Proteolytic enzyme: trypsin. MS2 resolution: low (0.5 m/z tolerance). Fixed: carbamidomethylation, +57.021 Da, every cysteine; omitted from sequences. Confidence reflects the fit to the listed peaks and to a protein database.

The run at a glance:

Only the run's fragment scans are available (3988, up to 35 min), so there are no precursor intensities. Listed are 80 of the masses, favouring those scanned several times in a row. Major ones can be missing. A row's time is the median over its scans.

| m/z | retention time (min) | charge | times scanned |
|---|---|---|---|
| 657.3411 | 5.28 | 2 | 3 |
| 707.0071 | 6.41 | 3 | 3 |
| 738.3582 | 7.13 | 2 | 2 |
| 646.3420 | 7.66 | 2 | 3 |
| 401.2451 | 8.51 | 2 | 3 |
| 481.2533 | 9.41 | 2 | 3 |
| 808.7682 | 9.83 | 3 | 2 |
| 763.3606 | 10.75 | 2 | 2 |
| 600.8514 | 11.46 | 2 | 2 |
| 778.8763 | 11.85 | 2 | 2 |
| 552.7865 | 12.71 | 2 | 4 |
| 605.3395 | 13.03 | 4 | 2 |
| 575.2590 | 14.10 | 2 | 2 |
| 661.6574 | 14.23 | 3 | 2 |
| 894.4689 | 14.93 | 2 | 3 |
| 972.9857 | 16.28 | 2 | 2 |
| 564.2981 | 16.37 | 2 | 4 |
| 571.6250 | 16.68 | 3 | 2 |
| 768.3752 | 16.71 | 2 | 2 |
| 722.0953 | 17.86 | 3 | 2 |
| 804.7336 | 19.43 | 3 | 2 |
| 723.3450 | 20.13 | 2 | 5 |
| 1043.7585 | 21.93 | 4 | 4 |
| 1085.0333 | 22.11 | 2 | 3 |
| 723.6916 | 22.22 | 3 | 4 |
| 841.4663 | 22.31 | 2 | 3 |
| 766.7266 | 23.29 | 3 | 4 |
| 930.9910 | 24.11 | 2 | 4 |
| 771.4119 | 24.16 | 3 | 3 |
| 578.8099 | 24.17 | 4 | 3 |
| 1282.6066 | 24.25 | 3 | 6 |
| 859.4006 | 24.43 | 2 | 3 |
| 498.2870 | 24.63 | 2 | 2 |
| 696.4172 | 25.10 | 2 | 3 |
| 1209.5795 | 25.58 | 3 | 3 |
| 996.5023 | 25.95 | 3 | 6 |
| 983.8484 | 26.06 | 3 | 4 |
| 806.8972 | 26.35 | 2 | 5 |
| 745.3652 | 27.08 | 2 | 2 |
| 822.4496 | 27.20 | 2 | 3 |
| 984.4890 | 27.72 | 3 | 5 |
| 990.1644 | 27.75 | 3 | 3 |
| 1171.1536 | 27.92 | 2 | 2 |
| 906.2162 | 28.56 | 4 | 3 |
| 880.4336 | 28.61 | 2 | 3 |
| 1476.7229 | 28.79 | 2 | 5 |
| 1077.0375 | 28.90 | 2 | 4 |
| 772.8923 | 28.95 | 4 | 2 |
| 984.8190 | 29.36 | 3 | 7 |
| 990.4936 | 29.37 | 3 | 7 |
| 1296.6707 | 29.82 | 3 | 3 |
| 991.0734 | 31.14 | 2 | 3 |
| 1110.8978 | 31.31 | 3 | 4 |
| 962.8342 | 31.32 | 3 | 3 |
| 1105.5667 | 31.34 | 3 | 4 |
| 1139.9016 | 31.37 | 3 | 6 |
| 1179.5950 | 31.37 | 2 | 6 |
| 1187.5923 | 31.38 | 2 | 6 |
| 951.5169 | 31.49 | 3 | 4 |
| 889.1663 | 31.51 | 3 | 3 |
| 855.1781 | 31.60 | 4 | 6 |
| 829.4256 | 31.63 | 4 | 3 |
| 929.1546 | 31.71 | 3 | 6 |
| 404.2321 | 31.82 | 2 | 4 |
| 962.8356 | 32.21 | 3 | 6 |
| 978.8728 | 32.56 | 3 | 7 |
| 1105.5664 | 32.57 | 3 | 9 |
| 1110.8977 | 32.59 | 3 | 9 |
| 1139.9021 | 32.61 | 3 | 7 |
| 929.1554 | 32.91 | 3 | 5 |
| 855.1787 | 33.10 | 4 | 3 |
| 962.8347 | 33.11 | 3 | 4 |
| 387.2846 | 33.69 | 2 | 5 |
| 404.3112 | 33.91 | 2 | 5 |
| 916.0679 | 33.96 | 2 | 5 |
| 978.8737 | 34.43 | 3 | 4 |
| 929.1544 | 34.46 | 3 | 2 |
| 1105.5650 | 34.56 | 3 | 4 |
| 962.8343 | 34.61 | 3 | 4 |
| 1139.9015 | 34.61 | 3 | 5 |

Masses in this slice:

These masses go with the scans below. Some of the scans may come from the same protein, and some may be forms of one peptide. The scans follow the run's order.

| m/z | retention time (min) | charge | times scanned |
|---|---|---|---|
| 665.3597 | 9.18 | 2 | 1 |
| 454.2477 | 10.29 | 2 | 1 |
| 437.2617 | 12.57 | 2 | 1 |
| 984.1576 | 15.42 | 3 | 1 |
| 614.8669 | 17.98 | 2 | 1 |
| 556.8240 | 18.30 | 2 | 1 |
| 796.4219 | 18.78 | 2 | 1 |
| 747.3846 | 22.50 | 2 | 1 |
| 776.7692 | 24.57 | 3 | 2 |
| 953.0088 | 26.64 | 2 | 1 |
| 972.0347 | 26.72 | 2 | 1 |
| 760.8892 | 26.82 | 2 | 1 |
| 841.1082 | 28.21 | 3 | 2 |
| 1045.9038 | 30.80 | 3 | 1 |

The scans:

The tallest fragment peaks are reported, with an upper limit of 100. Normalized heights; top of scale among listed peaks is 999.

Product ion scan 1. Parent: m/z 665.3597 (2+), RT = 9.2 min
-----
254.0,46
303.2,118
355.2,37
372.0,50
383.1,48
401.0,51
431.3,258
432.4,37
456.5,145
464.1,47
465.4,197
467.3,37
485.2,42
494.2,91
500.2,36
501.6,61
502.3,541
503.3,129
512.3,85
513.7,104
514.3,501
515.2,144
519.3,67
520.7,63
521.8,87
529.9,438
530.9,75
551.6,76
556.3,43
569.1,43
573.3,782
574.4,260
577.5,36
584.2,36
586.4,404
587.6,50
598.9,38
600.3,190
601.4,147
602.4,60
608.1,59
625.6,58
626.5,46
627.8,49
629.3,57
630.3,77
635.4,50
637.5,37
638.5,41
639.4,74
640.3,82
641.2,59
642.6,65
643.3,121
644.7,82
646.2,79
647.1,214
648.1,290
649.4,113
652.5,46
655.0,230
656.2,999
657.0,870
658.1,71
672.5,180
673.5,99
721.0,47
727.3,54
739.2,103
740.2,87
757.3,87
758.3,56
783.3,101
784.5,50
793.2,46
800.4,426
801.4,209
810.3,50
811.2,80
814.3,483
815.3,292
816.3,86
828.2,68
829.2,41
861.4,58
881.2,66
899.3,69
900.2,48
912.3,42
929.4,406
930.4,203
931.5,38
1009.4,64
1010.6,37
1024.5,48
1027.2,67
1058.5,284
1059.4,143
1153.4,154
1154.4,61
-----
Putative peptide: GTLEEQVAAQKR
Confidence in the match: firm
Alternative assignments: -
Source protein: Efflux transporter outer membrane subunit (oprM_5, A0A2P4RGJ0, Ralstonia pickettii)
Identified fragments: precursor-H2O²⁺ at 656.2, y5 at 573.3, y4 at 502.3, y9²⁺ or b5 at 529.9, y7 at 800.4, y8 at 929.4, y10²⁺ at 586.4, y9 at 1058.5, y5 iso1 at 574.4, y3 at 431.3, y7 iso1 at 801.4, y8 iso1 at 930.4, y8²⁺ at 465.4, y6 at 672.5, y9 iso1 at 1059.4, y4 iso1 at 503.3, y2 at 303.2, b7-H2O at 739.2, y7-NH3 at 783.3, y6 iso1 at 673.5, b7 at 757.3, b5-H2O at 512.3, b6-H2O at 640.3, b8-NH3 at 811.2, b9 at 899.3, b8 at 828.2, b10-H2O at 1009.4, y7-NH3 iso1 at 784.5, b8-H2O at 810.3, b9 iso1 at 900.2, b4-H2O at 383.1, b3-H2O at 254.0, y5-NH3 at 556.3, y4-NH3 at 485.2, b8 iso1 at 829.2, y3 iso1 at 432.4

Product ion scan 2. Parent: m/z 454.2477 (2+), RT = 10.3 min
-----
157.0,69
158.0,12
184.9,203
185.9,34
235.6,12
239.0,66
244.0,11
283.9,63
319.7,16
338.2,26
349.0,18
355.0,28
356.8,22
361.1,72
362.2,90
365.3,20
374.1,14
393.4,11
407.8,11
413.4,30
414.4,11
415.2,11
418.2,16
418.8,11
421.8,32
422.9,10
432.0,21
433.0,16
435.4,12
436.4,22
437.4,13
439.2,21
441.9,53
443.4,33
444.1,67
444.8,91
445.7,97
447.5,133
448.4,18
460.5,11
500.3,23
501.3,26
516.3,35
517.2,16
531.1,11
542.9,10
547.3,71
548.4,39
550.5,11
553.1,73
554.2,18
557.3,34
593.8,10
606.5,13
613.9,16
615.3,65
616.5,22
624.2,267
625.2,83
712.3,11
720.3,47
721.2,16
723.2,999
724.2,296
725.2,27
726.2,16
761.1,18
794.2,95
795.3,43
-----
Putative peptide: IAVANYEK
Confidence in the match: firm
Alternative assignments: -
Source protein: Efflux transporter outer membrane subunit (oprM_5, A0A2P4RGJ0, Ralstonia pickettii)
Identified fragments: y6 at 723.2, y6 iso1 at 724.2, y5 at 624.2, b2 at 184.9, y7 at 794.2, precursor-H2O²⁺ at 444.8, y6²⁺ at 362.2, y5 iso1 at 625.2, y4 at 553.1, a2 at 157.0, b3 at 283.9, y7 iso1 at 795.3, b4 at 355.0, y3 at 439.2, y4 iso1 at 554.2

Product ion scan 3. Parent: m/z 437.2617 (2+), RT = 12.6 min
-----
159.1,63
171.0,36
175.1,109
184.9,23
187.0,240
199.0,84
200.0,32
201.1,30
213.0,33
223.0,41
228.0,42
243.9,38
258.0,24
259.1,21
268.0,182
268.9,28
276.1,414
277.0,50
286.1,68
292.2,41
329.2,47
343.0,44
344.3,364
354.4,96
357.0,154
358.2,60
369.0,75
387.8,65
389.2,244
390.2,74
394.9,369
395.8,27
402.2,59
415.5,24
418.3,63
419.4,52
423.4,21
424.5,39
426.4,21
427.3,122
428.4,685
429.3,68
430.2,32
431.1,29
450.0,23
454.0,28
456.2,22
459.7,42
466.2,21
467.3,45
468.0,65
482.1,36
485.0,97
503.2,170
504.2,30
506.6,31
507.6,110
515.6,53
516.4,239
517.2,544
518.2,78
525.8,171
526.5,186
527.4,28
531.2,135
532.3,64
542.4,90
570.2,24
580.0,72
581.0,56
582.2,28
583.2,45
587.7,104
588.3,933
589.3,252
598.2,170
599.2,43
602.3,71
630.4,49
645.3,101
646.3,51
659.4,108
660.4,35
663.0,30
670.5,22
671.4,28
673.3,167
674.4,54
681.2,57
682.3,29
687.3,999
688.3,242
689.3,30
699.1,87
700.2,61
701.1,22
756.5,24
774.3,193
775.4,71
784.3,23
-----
Putative peptide: VSVAQLTR
Confidence in the match: firm
Alternative assignments: -
Source protein: Efflux transporter outer membrane subunit (oprM_5, A0A2P4RGJ0, Ralstonia pickettii)
Identified fragments: y6 at 687.3, y5 at 588.3, precursor-H2O²⁺ at 428.4, y4 at 517.2, y2 at 276.1, y6²⁺ at 344.3, y5 iso1 at 589.3, y3 at 389.2, y6 iso1 at 688.3, b2 at 187.0, y7 at 774.3, b3-H2O at 268.0, b6 at 598.2, b4 at 357.0, y1 at 175.1, y4 iso1 at 518.2, y3 iso1 at 390.2, y7 iso1 at 775.4, b3 at 286.1, a2 at 159.1, b6 iso1 at 599.2

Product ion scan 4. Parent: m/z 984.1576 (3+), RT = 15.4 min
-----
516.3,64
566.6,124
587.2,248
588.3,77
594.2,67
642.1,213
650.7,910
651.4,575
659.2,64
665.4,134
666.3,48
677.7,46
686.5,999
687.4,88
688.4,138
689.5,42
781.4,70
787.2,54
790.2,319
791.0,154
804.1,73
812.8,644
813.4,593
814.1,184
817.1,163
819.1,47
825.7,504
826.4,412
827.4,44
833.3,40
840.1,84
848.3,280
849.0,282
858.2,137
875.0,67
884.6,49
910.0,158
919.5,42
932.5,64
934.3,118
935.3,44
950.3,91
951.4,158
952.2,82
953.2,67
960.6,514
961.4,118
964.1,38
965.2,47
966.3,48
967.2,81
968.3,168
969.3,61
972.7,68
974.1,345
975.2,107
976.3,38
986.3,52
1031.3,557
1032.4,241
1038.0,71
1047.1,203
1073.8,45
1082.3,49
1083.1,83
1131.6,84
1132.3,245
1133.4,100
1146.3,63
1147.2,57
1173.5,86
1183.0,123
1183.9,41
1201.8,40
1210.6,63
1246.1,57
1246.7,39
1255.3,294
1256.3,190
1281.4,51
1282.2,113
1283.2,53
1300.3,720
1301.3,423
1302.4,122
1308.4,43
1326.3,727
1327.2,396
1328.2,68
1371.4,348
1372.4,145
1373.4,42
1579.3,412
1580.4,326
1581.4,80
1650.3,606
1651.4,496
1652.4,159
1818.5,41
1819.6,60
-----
Putative peptide: STTVAAQQAQPTAAPGVAPATPDMTPQQSK
Confidence in the match: firm
Alternative assignments: -
Source protein: Efflux transporter outer membrane subunit (oprM_5, A0A2P4RGJ0, Ralstonia pickettii)
Identified fragments: y12²⁺ at 650.7, b14 at 1326.3, y12 at 1300.3, y16²⁺ at 812.8, y9 at 1031.3, b21²⁺ at 960.6, b18²⁺ at 825.7, y12 iso1 at 1301.3, b14 iso1 at 1327.2, y13 at 1371.4, b17²⁺ at 790.2, b13 at 1255.3, y17²⁺ at 848.3, y5 at 587.2, y10 at 1132.3, y9 iso1 at 1032.4, b7-NH3 at 642.1, y21²⁺ at 1047.1, b13 iso1 at 1256.3, b10-H2O at 968.3, b21-H2O²⁺ at 951.4, b20²⁺ at 910.0, y13 iso1 at 1372.4, b9 at 858.2, y10²⁺ at 566.6, b25²⁺ at 1183.0, y8 or y19²⁺ at 934.3, y10 iso1 at 1133.4, b25-H2O²⁺ at 1173.5, b9-H2O or y17-NH3²⁺ at 840.1, y5 iso1 at 588.3, b17-H2O²⁺ at 781.4, b7 at 659.2, y23²⁺ at 1146.3, y24²⁺ at 1210.6, b10-H2O iso1 at 969.3, y25²⁺ at 1246.1, b8 at 787.2, b10 at 986.3, y26²⁺ at 1281.4, y22²⁺ at 1082.3, y7 at 819.1, b14-H2O at 1308.4, b20 at 1818.5

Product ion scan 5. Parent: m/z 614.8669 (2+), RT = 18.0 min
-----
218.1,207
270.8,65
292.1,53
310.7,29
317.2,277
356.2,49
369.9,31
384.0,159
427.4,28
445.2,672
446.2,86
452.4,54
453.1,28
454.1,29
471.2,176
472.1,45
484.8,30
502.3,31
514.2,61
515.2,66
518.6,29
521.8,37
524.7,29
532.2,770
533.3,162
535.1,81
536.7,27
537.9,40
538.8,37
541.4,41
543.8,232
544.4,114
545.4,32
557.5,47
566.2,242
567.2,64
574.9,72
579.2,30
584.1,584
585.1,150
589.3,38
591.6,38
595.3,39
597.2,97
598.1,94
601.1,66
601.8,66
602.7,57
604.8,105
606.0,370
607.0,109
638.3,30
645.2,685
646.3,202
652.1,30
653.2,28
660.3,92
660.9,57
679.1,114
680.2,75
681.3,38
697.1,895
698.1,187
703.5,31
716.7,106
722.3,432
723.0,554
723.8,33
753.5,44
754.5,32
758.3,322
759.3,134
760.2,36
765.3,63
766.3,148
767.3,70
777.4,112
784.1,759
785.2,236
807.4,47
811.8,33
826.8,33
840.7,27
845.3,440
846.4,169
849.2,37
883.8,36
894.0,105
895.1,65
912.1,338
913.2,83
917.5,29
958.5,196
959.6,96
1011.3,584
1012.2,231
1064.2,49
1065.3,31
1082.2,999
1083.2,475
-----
Putative peptide: AAQISLISQVAK
Confidence in the match: firm
Alternative assignments: -
Source protein: Efflux transporter outer membrane subunit (oprM_5, A0A2P4RGJ0, Ralstonia pickettii)
Identified fragments: b7 at 697.1, y5 at 532.2, b8 at 784.1, y6 at 645.2, y4 at 445.2, b10 at 1011.3, b6 at 584.1, y8 at 845.3, precursor-H2O²⁺ at 606.0, b9 at 912.1, y7 at 758.3, y3 at 317.2, b6-H2O at 566.2, b8 iso1 at 785.2, y10²⁺ at 543.8, b10 iso1 at 1012.2, y2 at 218.1, y6 iso1 at 646.3, y9 at 958.5, b7 iso1 at 698.1, b5 at 471.2, y8 iso1 at 846.4, y5 iso1 at 533.3, b4 at 384.0, b6 iso1 at 585.1, b8-H2O at 766.3, y7 iso1 at 759.3, y9 iso1 at 959.6, y4 iso1 at 446.2, b9 iso1 at 913.2, y5-H2O at 514.2, a4 at 356.2, b5 iso1 at 472.1, b5-NH3 at 454.1, b5-H2O at 453.1

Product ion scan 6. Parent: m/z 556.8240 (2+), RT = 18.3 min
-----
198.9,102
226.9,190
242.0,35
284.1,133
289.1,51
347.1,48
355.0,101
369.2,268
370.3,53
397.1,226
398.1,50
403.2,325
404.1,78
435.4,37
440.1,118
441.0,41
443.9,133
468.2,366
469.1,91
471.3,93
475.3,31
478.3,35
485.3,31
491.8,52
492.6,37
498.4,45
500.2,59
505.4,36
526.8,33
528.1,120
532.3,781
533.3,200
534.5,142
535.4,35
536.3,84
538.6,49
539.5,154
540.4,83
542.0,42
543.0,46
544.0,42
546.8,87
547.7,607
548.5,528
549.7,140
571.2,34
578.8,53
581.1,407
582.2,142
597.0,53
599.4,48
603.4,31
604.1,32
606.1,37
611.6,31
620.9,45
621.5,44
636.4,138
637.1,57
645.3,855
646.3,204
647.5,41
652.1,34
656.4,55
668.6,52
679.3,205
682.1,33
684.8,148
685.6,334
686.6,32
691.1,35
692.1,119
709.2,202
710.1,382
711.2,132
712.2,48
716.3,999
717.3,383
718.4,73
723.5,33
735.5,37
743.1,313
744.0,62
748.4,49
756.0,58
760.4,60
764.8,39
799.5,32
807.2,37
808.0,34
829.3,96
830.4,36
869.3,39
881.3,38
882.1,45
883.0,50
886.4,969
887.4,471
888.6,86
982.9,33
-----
Putative peptide: LIGLALENNR
Confidence in the match: firm
Alternative assignments: -
Source protein: Efflux transporter outer membrane subunit (oprM_5, A0A2P4RGJ0, Ralstonia pickettii)
Identified fragments: y6 at 716.3, y8 at 886.4, y5 at 645.3, y4 at 532.3, precursor-H2O²⁺ at 547.7, y8 iso1 at 887.4, b6 at 581.1, y6 iso1 at 717.3, b7 at 710.1, b5 at 468.2, y3 at 403.2, a4 at 369.2, b4 at 397.1, y5 iso1 at 646.3, y4 iso1 at 533.3, b2 at 226.9, b6 iso1 at 582.2, b3 at 284.1, y8²⁺ at 443.9, b7 iso1 at 711.2, a2 at 198.9, y7 at 829.3, b5 iso1 at 469.1, y3 iso1 at 404.1, y2 at 289.1, b4 iso1 at 398.1, y8-NH3 at 869.3, y7 iso1 at 830.4

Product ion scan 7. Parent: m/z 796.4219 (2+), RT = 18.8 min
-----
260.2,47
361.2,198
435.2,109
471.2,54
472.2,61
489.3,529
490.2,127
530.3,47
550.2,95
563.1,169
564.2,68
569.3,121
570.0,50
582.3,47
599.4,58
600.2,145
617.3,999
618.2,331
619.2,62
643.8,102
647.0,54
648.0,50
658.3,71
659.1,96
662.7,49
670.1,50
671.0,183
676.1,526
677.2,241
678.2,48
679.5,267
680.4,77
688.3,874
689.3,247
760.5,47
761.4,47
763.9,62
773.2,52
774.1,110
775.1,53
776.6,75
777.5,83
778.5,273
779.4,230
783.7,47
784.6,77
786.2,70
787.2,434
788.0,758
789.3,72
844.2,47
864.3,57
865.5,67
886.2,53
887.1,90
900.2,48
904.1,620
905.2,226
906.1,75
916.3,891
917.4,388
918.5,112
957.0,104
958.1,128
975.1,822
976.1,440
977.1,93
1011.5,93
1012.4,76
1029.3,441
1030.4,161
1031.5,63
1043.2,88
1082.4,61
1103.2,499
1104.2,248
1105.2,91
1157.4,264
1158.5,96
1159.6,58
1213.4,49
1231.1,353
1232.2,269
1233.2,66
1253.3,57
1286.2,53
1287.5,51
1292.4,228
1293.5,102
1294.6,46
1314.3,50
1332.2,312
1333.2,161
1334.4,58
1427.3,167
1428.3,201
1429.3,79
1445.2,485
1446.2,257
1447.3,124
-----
Putative peptide: AYAEQLDLAQQTLK
Confidence in the match: firm
Alternative assignments: -
Source protein: Efflux transporter outer membrane subunit (oprM_5, A0A2P4RGJ0, Ralstonia pickettii)
Identified fragments: y5 at 617.3, y8 at 916.3, y6 at 688.3, b9 at 975.1, precursor-NH3²⁺ at 788.0, b8 at 904.1, y4 at 489.3, b6 at 676.1, b10 at 1103.2, y9 at 1029.3, b9 iso1 at 976.1, precursor-H2O²⁺ at 787.2, y8 iso1 at 917.4, b11 at 1231.1, y5 iso1 at 618.2, b12 at 1332.2, b11 iso1 at 1232.2, y12²⁺ at 679.5, y10 at 1157.4, b10 iso1 at 1104.2, y6 iso1 at 689.3, b6 iso1 at 677.2, b8 iso1 at 905.2, y6-NH3 at 671.0, b5 at 563.1, y9 iso1 at 1030.4, b12 iso1 at 1333.2, b9-NH3 at 958.1, y4 iso1 at 490.2, b7-NH3 at 774.1, b4 at 435.2, y11²⁺ at 643.8, y10 iso1 at 1158.5, b6-NH3 at 659.1, b8-NH3 at 887.1, b5 iso1 at 564.2, y4-H2O at 471.2, b8-H2O at 886.2, b7-NH3 iso1 at 775.1, b7-H2O at 773.2, b12-H2O at 1314.3, b11-H2O at 1213.4

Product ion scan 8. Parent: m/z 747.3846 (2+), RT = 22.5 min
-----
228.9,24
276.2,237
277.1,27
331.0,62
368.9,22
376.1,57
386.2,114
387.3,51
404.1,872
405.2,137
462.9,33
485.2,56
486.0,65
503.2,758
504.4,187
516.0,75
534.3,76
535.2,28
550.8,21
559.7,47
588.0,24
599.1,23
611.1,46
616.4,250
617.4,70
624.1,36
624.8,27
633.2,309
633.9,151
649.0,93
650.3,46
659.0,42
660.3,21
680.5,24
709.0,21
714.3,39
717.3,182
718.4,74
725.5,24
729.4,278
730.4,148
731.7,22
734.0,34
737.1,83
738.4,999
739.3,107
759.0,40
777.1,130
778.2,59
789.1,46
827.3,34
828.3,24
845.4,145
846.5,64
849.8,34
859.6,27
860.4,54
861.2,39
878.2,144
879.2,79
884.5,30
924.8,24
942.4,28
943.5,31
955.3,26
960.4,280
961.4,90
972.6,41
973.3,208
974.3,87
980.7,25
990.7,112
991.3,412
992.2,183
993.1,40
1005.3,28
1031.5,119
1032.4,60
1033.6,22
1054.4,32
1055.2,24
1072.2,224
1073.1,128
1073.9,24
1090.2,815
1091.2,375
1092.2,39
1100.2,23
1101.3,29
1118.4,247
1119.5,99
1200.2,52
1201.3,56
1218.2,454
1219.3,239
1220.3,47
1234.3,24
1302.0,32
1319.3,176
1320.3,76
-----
Putative peptide: DLFSADQTLVQTR
Confidence in the match: firm
Alternative assignments: -
Source protein: Efflux transporter outer membrane subunit (oprM_5, A0A2P4RGJ0, Ralstonia pickettii)
Identified fragments: precursor-H2O²⁺ at 738.4, y3 at 404.1, b10 at 1090.2, y4 at 503.2, b11 at 1218.2, b9 at 991.3, b10 iso1 at 1091.2, y11²⁺ at 633.2, y8 at 960.4, y5 at 616.4, y10 at 1118.4, b11 iso1 at 1219.3, y2 at 276.2, b9-H2O at 973.3, y4 iso1 at 504.4, b9 iso1 at 992.2, y6 at 717.3, b12 at 1319.3, y7 at 845.4, b8 at 878.2, y3 iso1 at 405.2, b7 at 777.1, y9 at 1031.5, y3-H2O at 386.2, y10 iso1 at 1119.5, b6 at 649.0, y8 iso1 at 961.4, b9-H2O iso1 at 974.3, b8 iso1 at 879.2, b12 iso1 at 1320.3, b5 at 534.3, y6 iso1 at 718.4, y5 iso1 at 617.4, y7 iso1 at 846.5, y9 iso1 at 1032.4, b7 iso1 at 778.2, b3 at 376.1, y4-H2O at 485.2, b8-H2O at 860.4, y7-H2O at 827.3, y8-H2O at 942.4, b5 iso1 at 535.2, b2 at 228.9

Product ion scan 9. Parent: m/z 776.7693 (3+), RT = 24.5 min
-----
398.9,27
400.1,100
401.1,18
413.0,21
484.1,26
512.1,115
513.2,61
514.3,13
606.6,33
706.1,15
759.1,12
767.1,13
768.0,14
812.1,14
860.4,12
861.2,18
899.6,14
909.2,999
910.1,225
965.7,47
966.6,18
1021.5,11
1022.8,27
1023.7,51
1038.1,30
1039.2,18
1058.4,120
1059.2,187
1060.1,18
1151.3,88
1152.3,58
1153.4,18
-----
Putative peptide: IVADIPPGLPSELLEQRPDIR
Confidence in the match: good
Alternative assignments: -
Source protein: Efflux transporter outer membrane subunit (oprM_5, A0A2P4RGJ0, Ralstonia pickettii)
Identified fragments: y16²⁺ at 909.2, y19²⁺ at 1058.4, b5 at 512.1, y17²⁺ at 965.7, y18²⁺ at 1022.8, b4 at 398.9, a5 at 484.1

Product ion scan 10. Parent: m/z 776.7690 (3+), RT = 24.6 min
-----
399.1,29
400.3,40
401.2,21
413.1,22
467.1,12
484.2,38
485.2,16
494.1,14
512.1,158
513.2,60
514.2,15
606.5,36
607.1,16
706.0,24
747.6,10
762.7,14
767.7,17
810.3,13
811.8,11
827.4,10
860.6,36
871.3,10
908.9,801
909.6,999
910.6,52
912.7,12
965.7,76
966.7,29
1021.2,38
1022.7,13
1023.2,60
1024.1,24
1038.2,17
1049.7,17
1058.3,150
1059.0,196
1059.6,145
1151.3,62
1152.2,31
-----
Same precursor as scan 9 and at about the same time. Shared peaks include that scan's b4, b5, y16²⁺, y17²⁺ and y18²⁺.
Putative peptide: IVADIPPGLPSELLEQRPDIR
Confidence in the match: good
Alternative assignments: -
Source protein: Efflux transporter outer membrane subunit (oprM_5, A0A2P4RGJ0, Ralstonia pickettii)
Identified fragments: y16²⁺ at 908.9, y19²⁺ at 1059.0, b5 at 512.1, y17²⁺ at 965.7, b5 iso1 at 513.2, y18²⁺ at 1023.2, b19²⁺ at 1021.2, a5 at 484.2, y16³⁺ at 606.5, y15²⁺ at 860.6, b4 at 399.1

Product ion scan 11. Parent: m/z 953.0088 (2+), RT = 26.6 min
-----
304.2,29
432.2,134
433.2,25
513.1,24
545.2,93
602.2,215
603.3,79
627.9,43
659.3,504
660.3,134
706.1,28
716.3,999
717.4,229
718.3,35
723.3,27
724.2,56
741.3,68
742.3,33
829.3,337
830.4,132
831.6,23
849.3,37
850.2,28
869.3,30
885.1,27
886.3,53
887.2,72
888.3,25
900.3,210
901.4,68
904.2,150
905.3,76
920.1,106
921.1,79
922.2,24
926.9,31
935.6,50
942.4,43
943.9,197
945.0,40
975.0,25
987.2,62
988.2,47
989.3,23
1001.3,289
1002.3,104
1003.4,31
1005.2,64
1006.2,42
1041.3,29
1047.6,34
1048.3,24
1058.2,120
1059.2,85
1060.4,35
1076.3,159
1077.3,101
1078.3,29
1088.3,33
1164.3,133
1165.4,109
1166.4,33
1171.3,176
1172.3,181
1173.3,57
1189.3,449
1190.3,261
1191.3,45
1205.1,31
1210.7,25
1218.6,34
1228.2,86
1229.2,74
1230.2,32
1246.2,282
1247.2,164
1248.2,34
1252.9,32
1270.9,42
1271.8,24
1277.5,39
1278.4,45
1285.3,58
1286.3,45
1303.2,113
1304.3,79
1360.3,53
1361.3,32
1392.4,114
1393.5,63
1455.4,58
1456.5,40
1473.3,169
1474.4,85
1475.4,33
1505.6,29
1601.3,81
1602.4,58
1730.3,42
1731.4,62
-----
Putative peptide: LTNAIDLYTALGGGLQER
Confidence in the match: firm
Alternative assignments: -
Source protein: Efflux transporter outer membrane subunit (oprM_5, A0A2P4RGJ0, Ralstonia pickettii)
Identified fragments: y7 at 716.3, y6 at 659.3, b11 at 1189.3, y8 at 829.3, y10 at 1001.3, b12 at 1246.2, b11 iso1 at 1190.3, y7 iso1 at 717.4, y5 at 602.2, y9 at 900.3, precursor-H2O²⁺ at 943.9, b11-NH3 at 1172.3, b11-H2O at 1171.3, b12 iso1 at 1247.2, b10 at 1076.3, b8 at 904.2, y6 iso1 at 660.3, y3 at 432.2, y11 at 1164.3, y8 iso1 at 830.4, b10-H2O at 1058.2, y13 at 1392.4, b13 at 1303.2, y11 iso1 at 1165.4, y10 iso1 at 1002.3, b10 iso1 at 1077.3, y4 at 545.2, b12-H2O at 1228.2, b10-H2O iso1 at 1059.2, y5 iso1 at 603.3, b13 iso1 at 1304.3, b8 iso1 at 905.3, b12-H2O iso1 at 1229.2, b8-NH3 at 887.2, b7 at 741.3, y9 iso1 at 901.4, y13 iso1 at 1393.5, b9-H2O at 987.2, b13-H2O at 1285.3, b11-NH3 iso1 at 1173.3, b7-NH3 at 724.2, b8-H2O at 886.3, b13-H2O iso1 at 1286.3, y12 at 1277.5, b7 iso1 at 742.3, y14 at 1505.6, b7-H2O at 723.3, y3 iso1 at 433.2, b8-NH3 iso1 at 888.3, b5 at 513.1

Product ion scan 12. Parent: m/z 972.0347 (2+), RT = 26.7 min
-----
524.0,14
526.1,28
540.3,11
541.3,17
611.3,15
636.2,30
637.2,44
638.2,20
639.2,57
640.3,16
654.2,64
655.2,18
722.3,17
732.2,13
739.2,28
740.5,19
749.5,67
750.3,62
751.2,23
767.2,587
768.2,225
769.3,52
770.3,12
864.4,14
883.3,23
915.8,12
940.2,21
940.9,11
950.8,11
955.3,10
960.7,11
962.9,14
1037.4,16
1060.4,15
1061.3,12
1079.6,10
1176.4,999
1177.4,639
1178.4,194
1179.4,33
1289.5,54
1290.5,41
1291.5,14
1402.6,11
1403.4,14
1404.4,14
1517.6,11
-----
Putative peptide: LQIADLLPPVNASATYTR
Confidence in the match: firm
Alternative assignments: -
Source protein: Efflux transporter outer membrane subunit (oprM_5, A0A2P4RGJ0, Ralstonia pickettii)
Identified fragments: y11 at 1176.4, y11 iso1 at 1177.4, b7 at 767.2, b7 iso1 at 768.2, b7-H2O at 749.5, b6 at 654.2, y12 at 1289.5, b6-NH3 at 637.2, y12 iso1 at 1290.5, b6-H2O at 636.2, a7 at 739.2, y8 at 883.3, b6-NH3 iso1 at 638.2, b6 iso1 at 655.2

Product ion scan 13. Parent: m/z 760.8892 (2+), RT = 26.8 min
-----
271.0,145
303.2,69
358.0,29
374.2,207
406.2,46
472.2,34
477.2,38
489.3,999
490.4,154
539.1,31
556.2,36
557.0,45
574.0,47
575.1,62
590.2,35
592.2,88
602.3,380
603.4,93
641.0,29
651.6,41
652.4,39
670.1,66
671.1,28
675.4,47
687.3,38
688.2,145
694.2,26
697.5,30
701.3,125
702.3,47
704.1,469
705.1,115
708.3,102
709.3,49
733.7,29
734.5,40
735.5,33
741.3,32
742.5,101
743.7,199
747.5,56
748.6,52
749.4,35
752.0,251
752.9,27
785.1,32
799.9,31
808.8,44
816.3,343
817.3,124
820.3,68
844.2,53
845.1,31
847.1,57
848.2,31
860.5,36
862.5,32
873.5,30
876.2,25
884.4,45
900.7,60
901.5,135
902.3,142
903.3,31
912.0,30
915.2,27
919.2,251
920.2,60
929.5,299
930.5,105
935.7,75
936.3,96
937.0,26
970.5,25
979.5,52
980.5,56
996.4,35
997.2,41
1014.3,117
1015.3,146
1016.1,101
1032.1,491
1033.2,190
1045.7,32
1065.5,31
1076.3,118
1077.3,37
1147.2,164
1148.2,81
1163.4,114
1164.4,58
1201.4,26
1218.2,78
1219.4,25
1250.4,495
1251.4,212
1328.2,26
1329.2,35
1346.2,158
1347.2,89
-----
Putative peptide: NGVSSFLDVLDAQR
Confidence in the match: firm
Alternative assignments: -
Source protein: Efflux transporter outer membrane subunit (oprM_5, A0A2P4RGJ0, Ralstonia pickettii)
Identified fragments: y4 at 489.3, y11 at 1250.4, b10 at 1032.1, y13²⁺ at 704.1, y5 at 602.3, y7 at 816.3, y8 at 929.5, b9 at 919.2, precursor-H2O²⁺ at 752.0, y11 iso1 at 1251.4, y3 at 374.2, b10 iso1 at 1033.2, y4 iso1 at 490.4, b10-NH3 at 1015.3, b7-NH3 at 688.2, b3 at 271.0, b9-NH3 at 902.3, y6 at 701.3, y7 iso1 at 817.3, y9 at 1076.3, b10-H2O at 1014.3, y10 at 1163.4, y8 iso1 at 930.5, b10-NH3 iso1 at 1016.1, y5 iso1 at 603.4, b6 at 592.2, y2 at 303.2, b8 at 820.3, b6-NH3 at 575.1, b9 iso1 at 920.2, y10 iso1 at 1164.4, y6 iso1 at 702.3, b7-H2O at 687.3, y9 iso1 at 1077.3, b9-NH3 iso1 at 903.3, b4 at 358.0, b12-NH3 at 1201.4

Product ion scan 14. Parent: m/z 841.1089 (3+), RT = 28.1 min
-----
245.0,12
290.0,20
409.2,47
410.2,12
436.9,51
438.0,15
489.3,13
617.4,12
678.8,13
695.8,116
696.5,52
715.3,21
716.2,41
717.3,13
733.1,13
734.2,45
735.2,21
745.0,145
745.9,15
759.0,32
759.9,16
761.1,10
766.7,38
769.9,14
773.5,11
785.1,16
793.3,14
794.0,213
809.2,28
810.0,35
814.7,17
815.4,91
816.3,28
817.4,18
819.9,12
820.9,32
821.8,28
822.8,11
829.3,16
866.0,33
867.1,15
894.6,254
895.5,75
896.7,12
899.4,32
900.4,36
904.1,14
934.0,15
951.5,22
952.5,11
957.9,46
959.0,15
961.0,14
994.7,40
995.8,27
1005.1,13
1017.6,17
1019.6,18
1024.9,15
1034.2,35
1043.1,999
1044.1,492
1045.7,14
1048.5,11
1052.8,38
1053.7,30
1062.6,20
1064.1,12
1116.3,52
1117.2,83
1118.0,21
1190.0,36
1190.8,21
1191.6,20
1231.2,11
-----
Putative peptide: AAFFPSIGLTSNVGTASGALHDLFK
Confidence in the match: good
Alternative assignments: -
Source protein: Efflux transporter outer membrane subunit (oprM_5, A0A2P4RGJ0, Ralstonia pickettii)
Identified fragments: y21²⁺ at 1043.1, y18²⁺ at 894.6, y23³⁺ at 794.0, y22³⁺ at 745.0, y21³⁺ at 695.8, b4 at 436.9, b7 at 734.2, b7-H2O at 716.2, y20²⁺ at 994.7, y8 at 900.4, y23²⁺ at 1190.0, y17²⁺ at 866.0, b7 iso1 at 735.2, y14²⁺ at 715.3, b3 at 290.0, b4 iso1 at 438.0, b7-H2O iso1 at 717.3

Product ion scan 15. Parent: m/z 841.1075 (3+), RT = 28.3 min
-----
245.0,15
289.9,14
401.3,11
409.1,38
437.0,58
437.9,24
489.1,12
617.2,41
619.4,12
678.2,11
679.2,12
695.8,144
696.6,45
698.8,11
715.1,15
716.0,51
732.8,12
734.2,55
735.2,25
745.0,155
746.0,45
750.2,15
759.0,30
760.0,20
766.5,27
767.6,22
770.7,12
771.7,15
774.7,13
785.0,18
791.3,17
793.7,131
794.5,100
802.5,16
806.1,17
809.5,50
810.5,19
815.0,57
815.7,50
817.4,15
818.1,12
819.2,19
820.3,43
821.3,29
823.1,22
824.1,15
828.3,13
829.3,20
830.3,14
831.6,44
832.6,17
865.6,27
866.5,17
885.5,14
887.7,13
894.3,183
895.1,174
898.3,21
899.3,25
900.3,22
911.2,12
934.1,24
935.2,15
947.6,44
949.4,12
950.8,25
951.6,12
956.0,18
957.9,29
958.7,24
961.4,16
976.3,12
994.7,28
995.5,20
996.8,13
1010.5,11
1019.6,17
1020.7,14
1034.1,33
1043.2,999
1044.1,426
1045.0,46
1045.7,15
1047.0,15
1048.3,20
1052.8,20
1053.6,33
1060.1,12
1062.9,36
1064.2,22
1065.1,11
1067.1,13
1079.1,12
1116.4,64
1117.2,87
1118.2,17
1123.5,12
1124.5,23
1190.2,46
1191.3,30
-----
Same precursor as scan 14 and at about the same time. Shared peaks include scan 14's y18²⁺, y20²⁺, y21²⁺, y21³⁺, y22³⁺, y23²⁺ and y23³⁺.
Putative peptide: AAFFPSIGLTSNVGTASGALHDLFK
Confidence in the match: good
Alternative assignments: -
Source protein: Efflux transporter outer membrane subunit (oprM_5, A0A2P4RGJ0, Ralstonia pickettii)
Identified fragments: y21²⁺ at 1043.2, y18²⁺ at 894.3, y22³⁺ at 745.0, y21³⁺ at 695.8, y23³⁺ at 793.7, y16²⁺ at 809.5, y23²⁺ at 1190.2, y20²⁺ at 994.7

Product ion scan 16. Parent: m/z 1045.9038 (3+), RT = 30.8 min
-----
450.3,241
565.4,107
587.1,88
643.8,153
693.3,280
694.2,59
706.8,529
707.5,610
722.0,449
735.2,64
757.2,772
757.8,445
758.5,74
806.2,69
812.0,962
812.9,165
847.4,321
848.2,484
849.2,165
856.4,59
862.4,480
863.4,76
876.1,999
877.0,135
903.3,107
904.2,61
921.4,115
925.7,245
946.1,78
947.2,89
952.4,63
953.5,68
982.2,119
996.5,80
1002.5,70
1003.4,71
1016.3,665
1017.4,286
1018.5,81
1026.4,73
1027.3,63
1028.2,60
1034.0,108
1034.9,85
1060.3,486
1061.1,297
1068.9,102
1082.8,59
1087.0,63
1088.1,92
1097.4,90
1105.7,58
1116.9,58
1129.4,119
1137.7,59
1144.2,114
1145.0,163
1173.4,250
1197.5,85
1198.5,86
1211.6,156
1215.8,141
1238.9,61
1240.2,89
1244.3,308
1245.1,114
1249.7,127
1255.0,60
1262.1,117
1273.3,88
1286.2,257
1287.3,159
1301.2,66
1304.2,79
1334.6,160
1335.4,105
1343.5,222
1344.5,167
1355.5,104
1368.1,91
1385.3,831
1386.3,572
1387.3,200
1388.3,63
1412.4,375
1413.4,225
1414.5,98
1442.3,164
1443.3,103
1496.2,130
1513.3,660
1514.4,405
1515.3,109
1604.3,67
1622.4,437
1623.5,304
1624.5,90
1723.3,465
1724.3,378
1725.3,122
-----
Putative peptide: QYAQATNALVLLVGAPLPADLPAPTTVSSEK
Confidence in the match: firm
Alternative assignments: -
Source protein: Efflux transporter outer membrane subunit (oprM_5, A0A2P4RGJ0, Ralstonia pickettii)
Identified fragments: y18²⁺ at 876.1, y16²⁺ at 812.0, b15²⁺ at 757.2, y10 at 1016.3, y14²⁺ at 706.8, b10 or b21²⁺ at 1060.3, y8 or b8 at 848.2, b17²⁺ at 862.4, y14 at 1412.4, y17²⁺ at 847.4, y12 at 1244.3, y10 iso1 at 1017.4, b11 at 1173.4, y19²⁺ at 925.7, y14 iso1 at 1413.4, b27²⁺ at 1343.5, y23²⁺ or b23²⁺ at 1145.0, b27-H2O²⁺ at 1334.6, y11 at 1129.4, y20²⁺ at 982.2, y22²⁺ at 1088.1

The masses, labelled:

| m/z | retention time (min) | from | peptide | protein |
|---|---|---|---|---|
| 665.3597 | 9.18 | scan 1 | GTLEEQVAAQKR | Efflux transporter outer membrane subunit (A0A2P4RGJ0) |
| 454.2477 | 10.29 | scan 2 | IAVANYEK | Efflux transporter outer membrane subunit (A0A2P4RGJ0) |
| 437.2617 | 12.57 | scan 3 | VSVAQLTR | Efflux transporter outer membrane subunit (A0A2P4RGJ0) |
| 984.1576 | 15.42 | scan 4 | STTVAAQQAQPTAAPGVAPATPDMTPQQSK | Efflux transporter outer membrane subunit (A0A2P4RGJ0) |
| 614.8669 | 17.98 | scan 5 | AAQISLISQVAK | Efflux transporter outer membrane subunit (A0A2P4RGJ0) |
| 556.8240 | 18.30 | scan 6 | LIGLALENNR | Efflux transporter outer membrane subunit (A0A2P4RGJ0) |
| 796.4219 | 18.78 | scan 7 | AYAEQLDLAQQTLK | Efflux transporter outer membrane subunit (A0A2P4RGJ0) |
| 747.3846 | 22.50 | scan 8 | DLFSADQTLVQTR | Efflux transporter outer membrane subunit (A0A2P4RGJ0) |
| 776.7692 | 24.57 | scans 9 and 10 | IVADIPPGLPSELLEQRPDIR | Efflux transporter outer membrane subunit (A0A2P4RGJ0) |
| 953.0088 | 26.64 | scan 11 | LTNAIDLYTALGGGLQER | Efflux transporter outer membrane subunit (A0A2P4RGJ0) |
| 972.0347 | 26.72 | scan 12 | LQIADLLPPVNASATYTR | Efflux transporter outer membrane subunit (A0A2P4RGJ0) |
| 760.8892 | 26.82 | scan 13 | NGVSSFLDVLDAQR | Efflux transporter outer membrane subunit (A0A2P4RGJ0) |
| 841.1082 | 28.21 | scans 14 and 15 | AAFFPSIGLTSNVGTASGALHDLFK | Efflux transporter outer membrane subunit (A0A2P4RGJ0) |
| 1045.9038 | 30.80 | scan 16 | QYAQATNALVLLVGAPLPADLPAPTTVSSEK | Efflux transporter outer membrane subunit (A0A2P4RGJ0) |

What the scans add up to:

- Scans 1, 2, 3, 4, 5, 6, 7, 8, 9, 10, 11, 12, 13, 14, 15 and 16: 14 peptides of Efflux transporter outer membrane subunit (oprM_5, A0A2P4RGJ0, Ralstonia pickettii). These scans cover residues 83-92, 110-127, 182-193, 200-213, 248-307, 325-349, 384-391, 408-419, 437-463 and 467-514 of its 514 residues.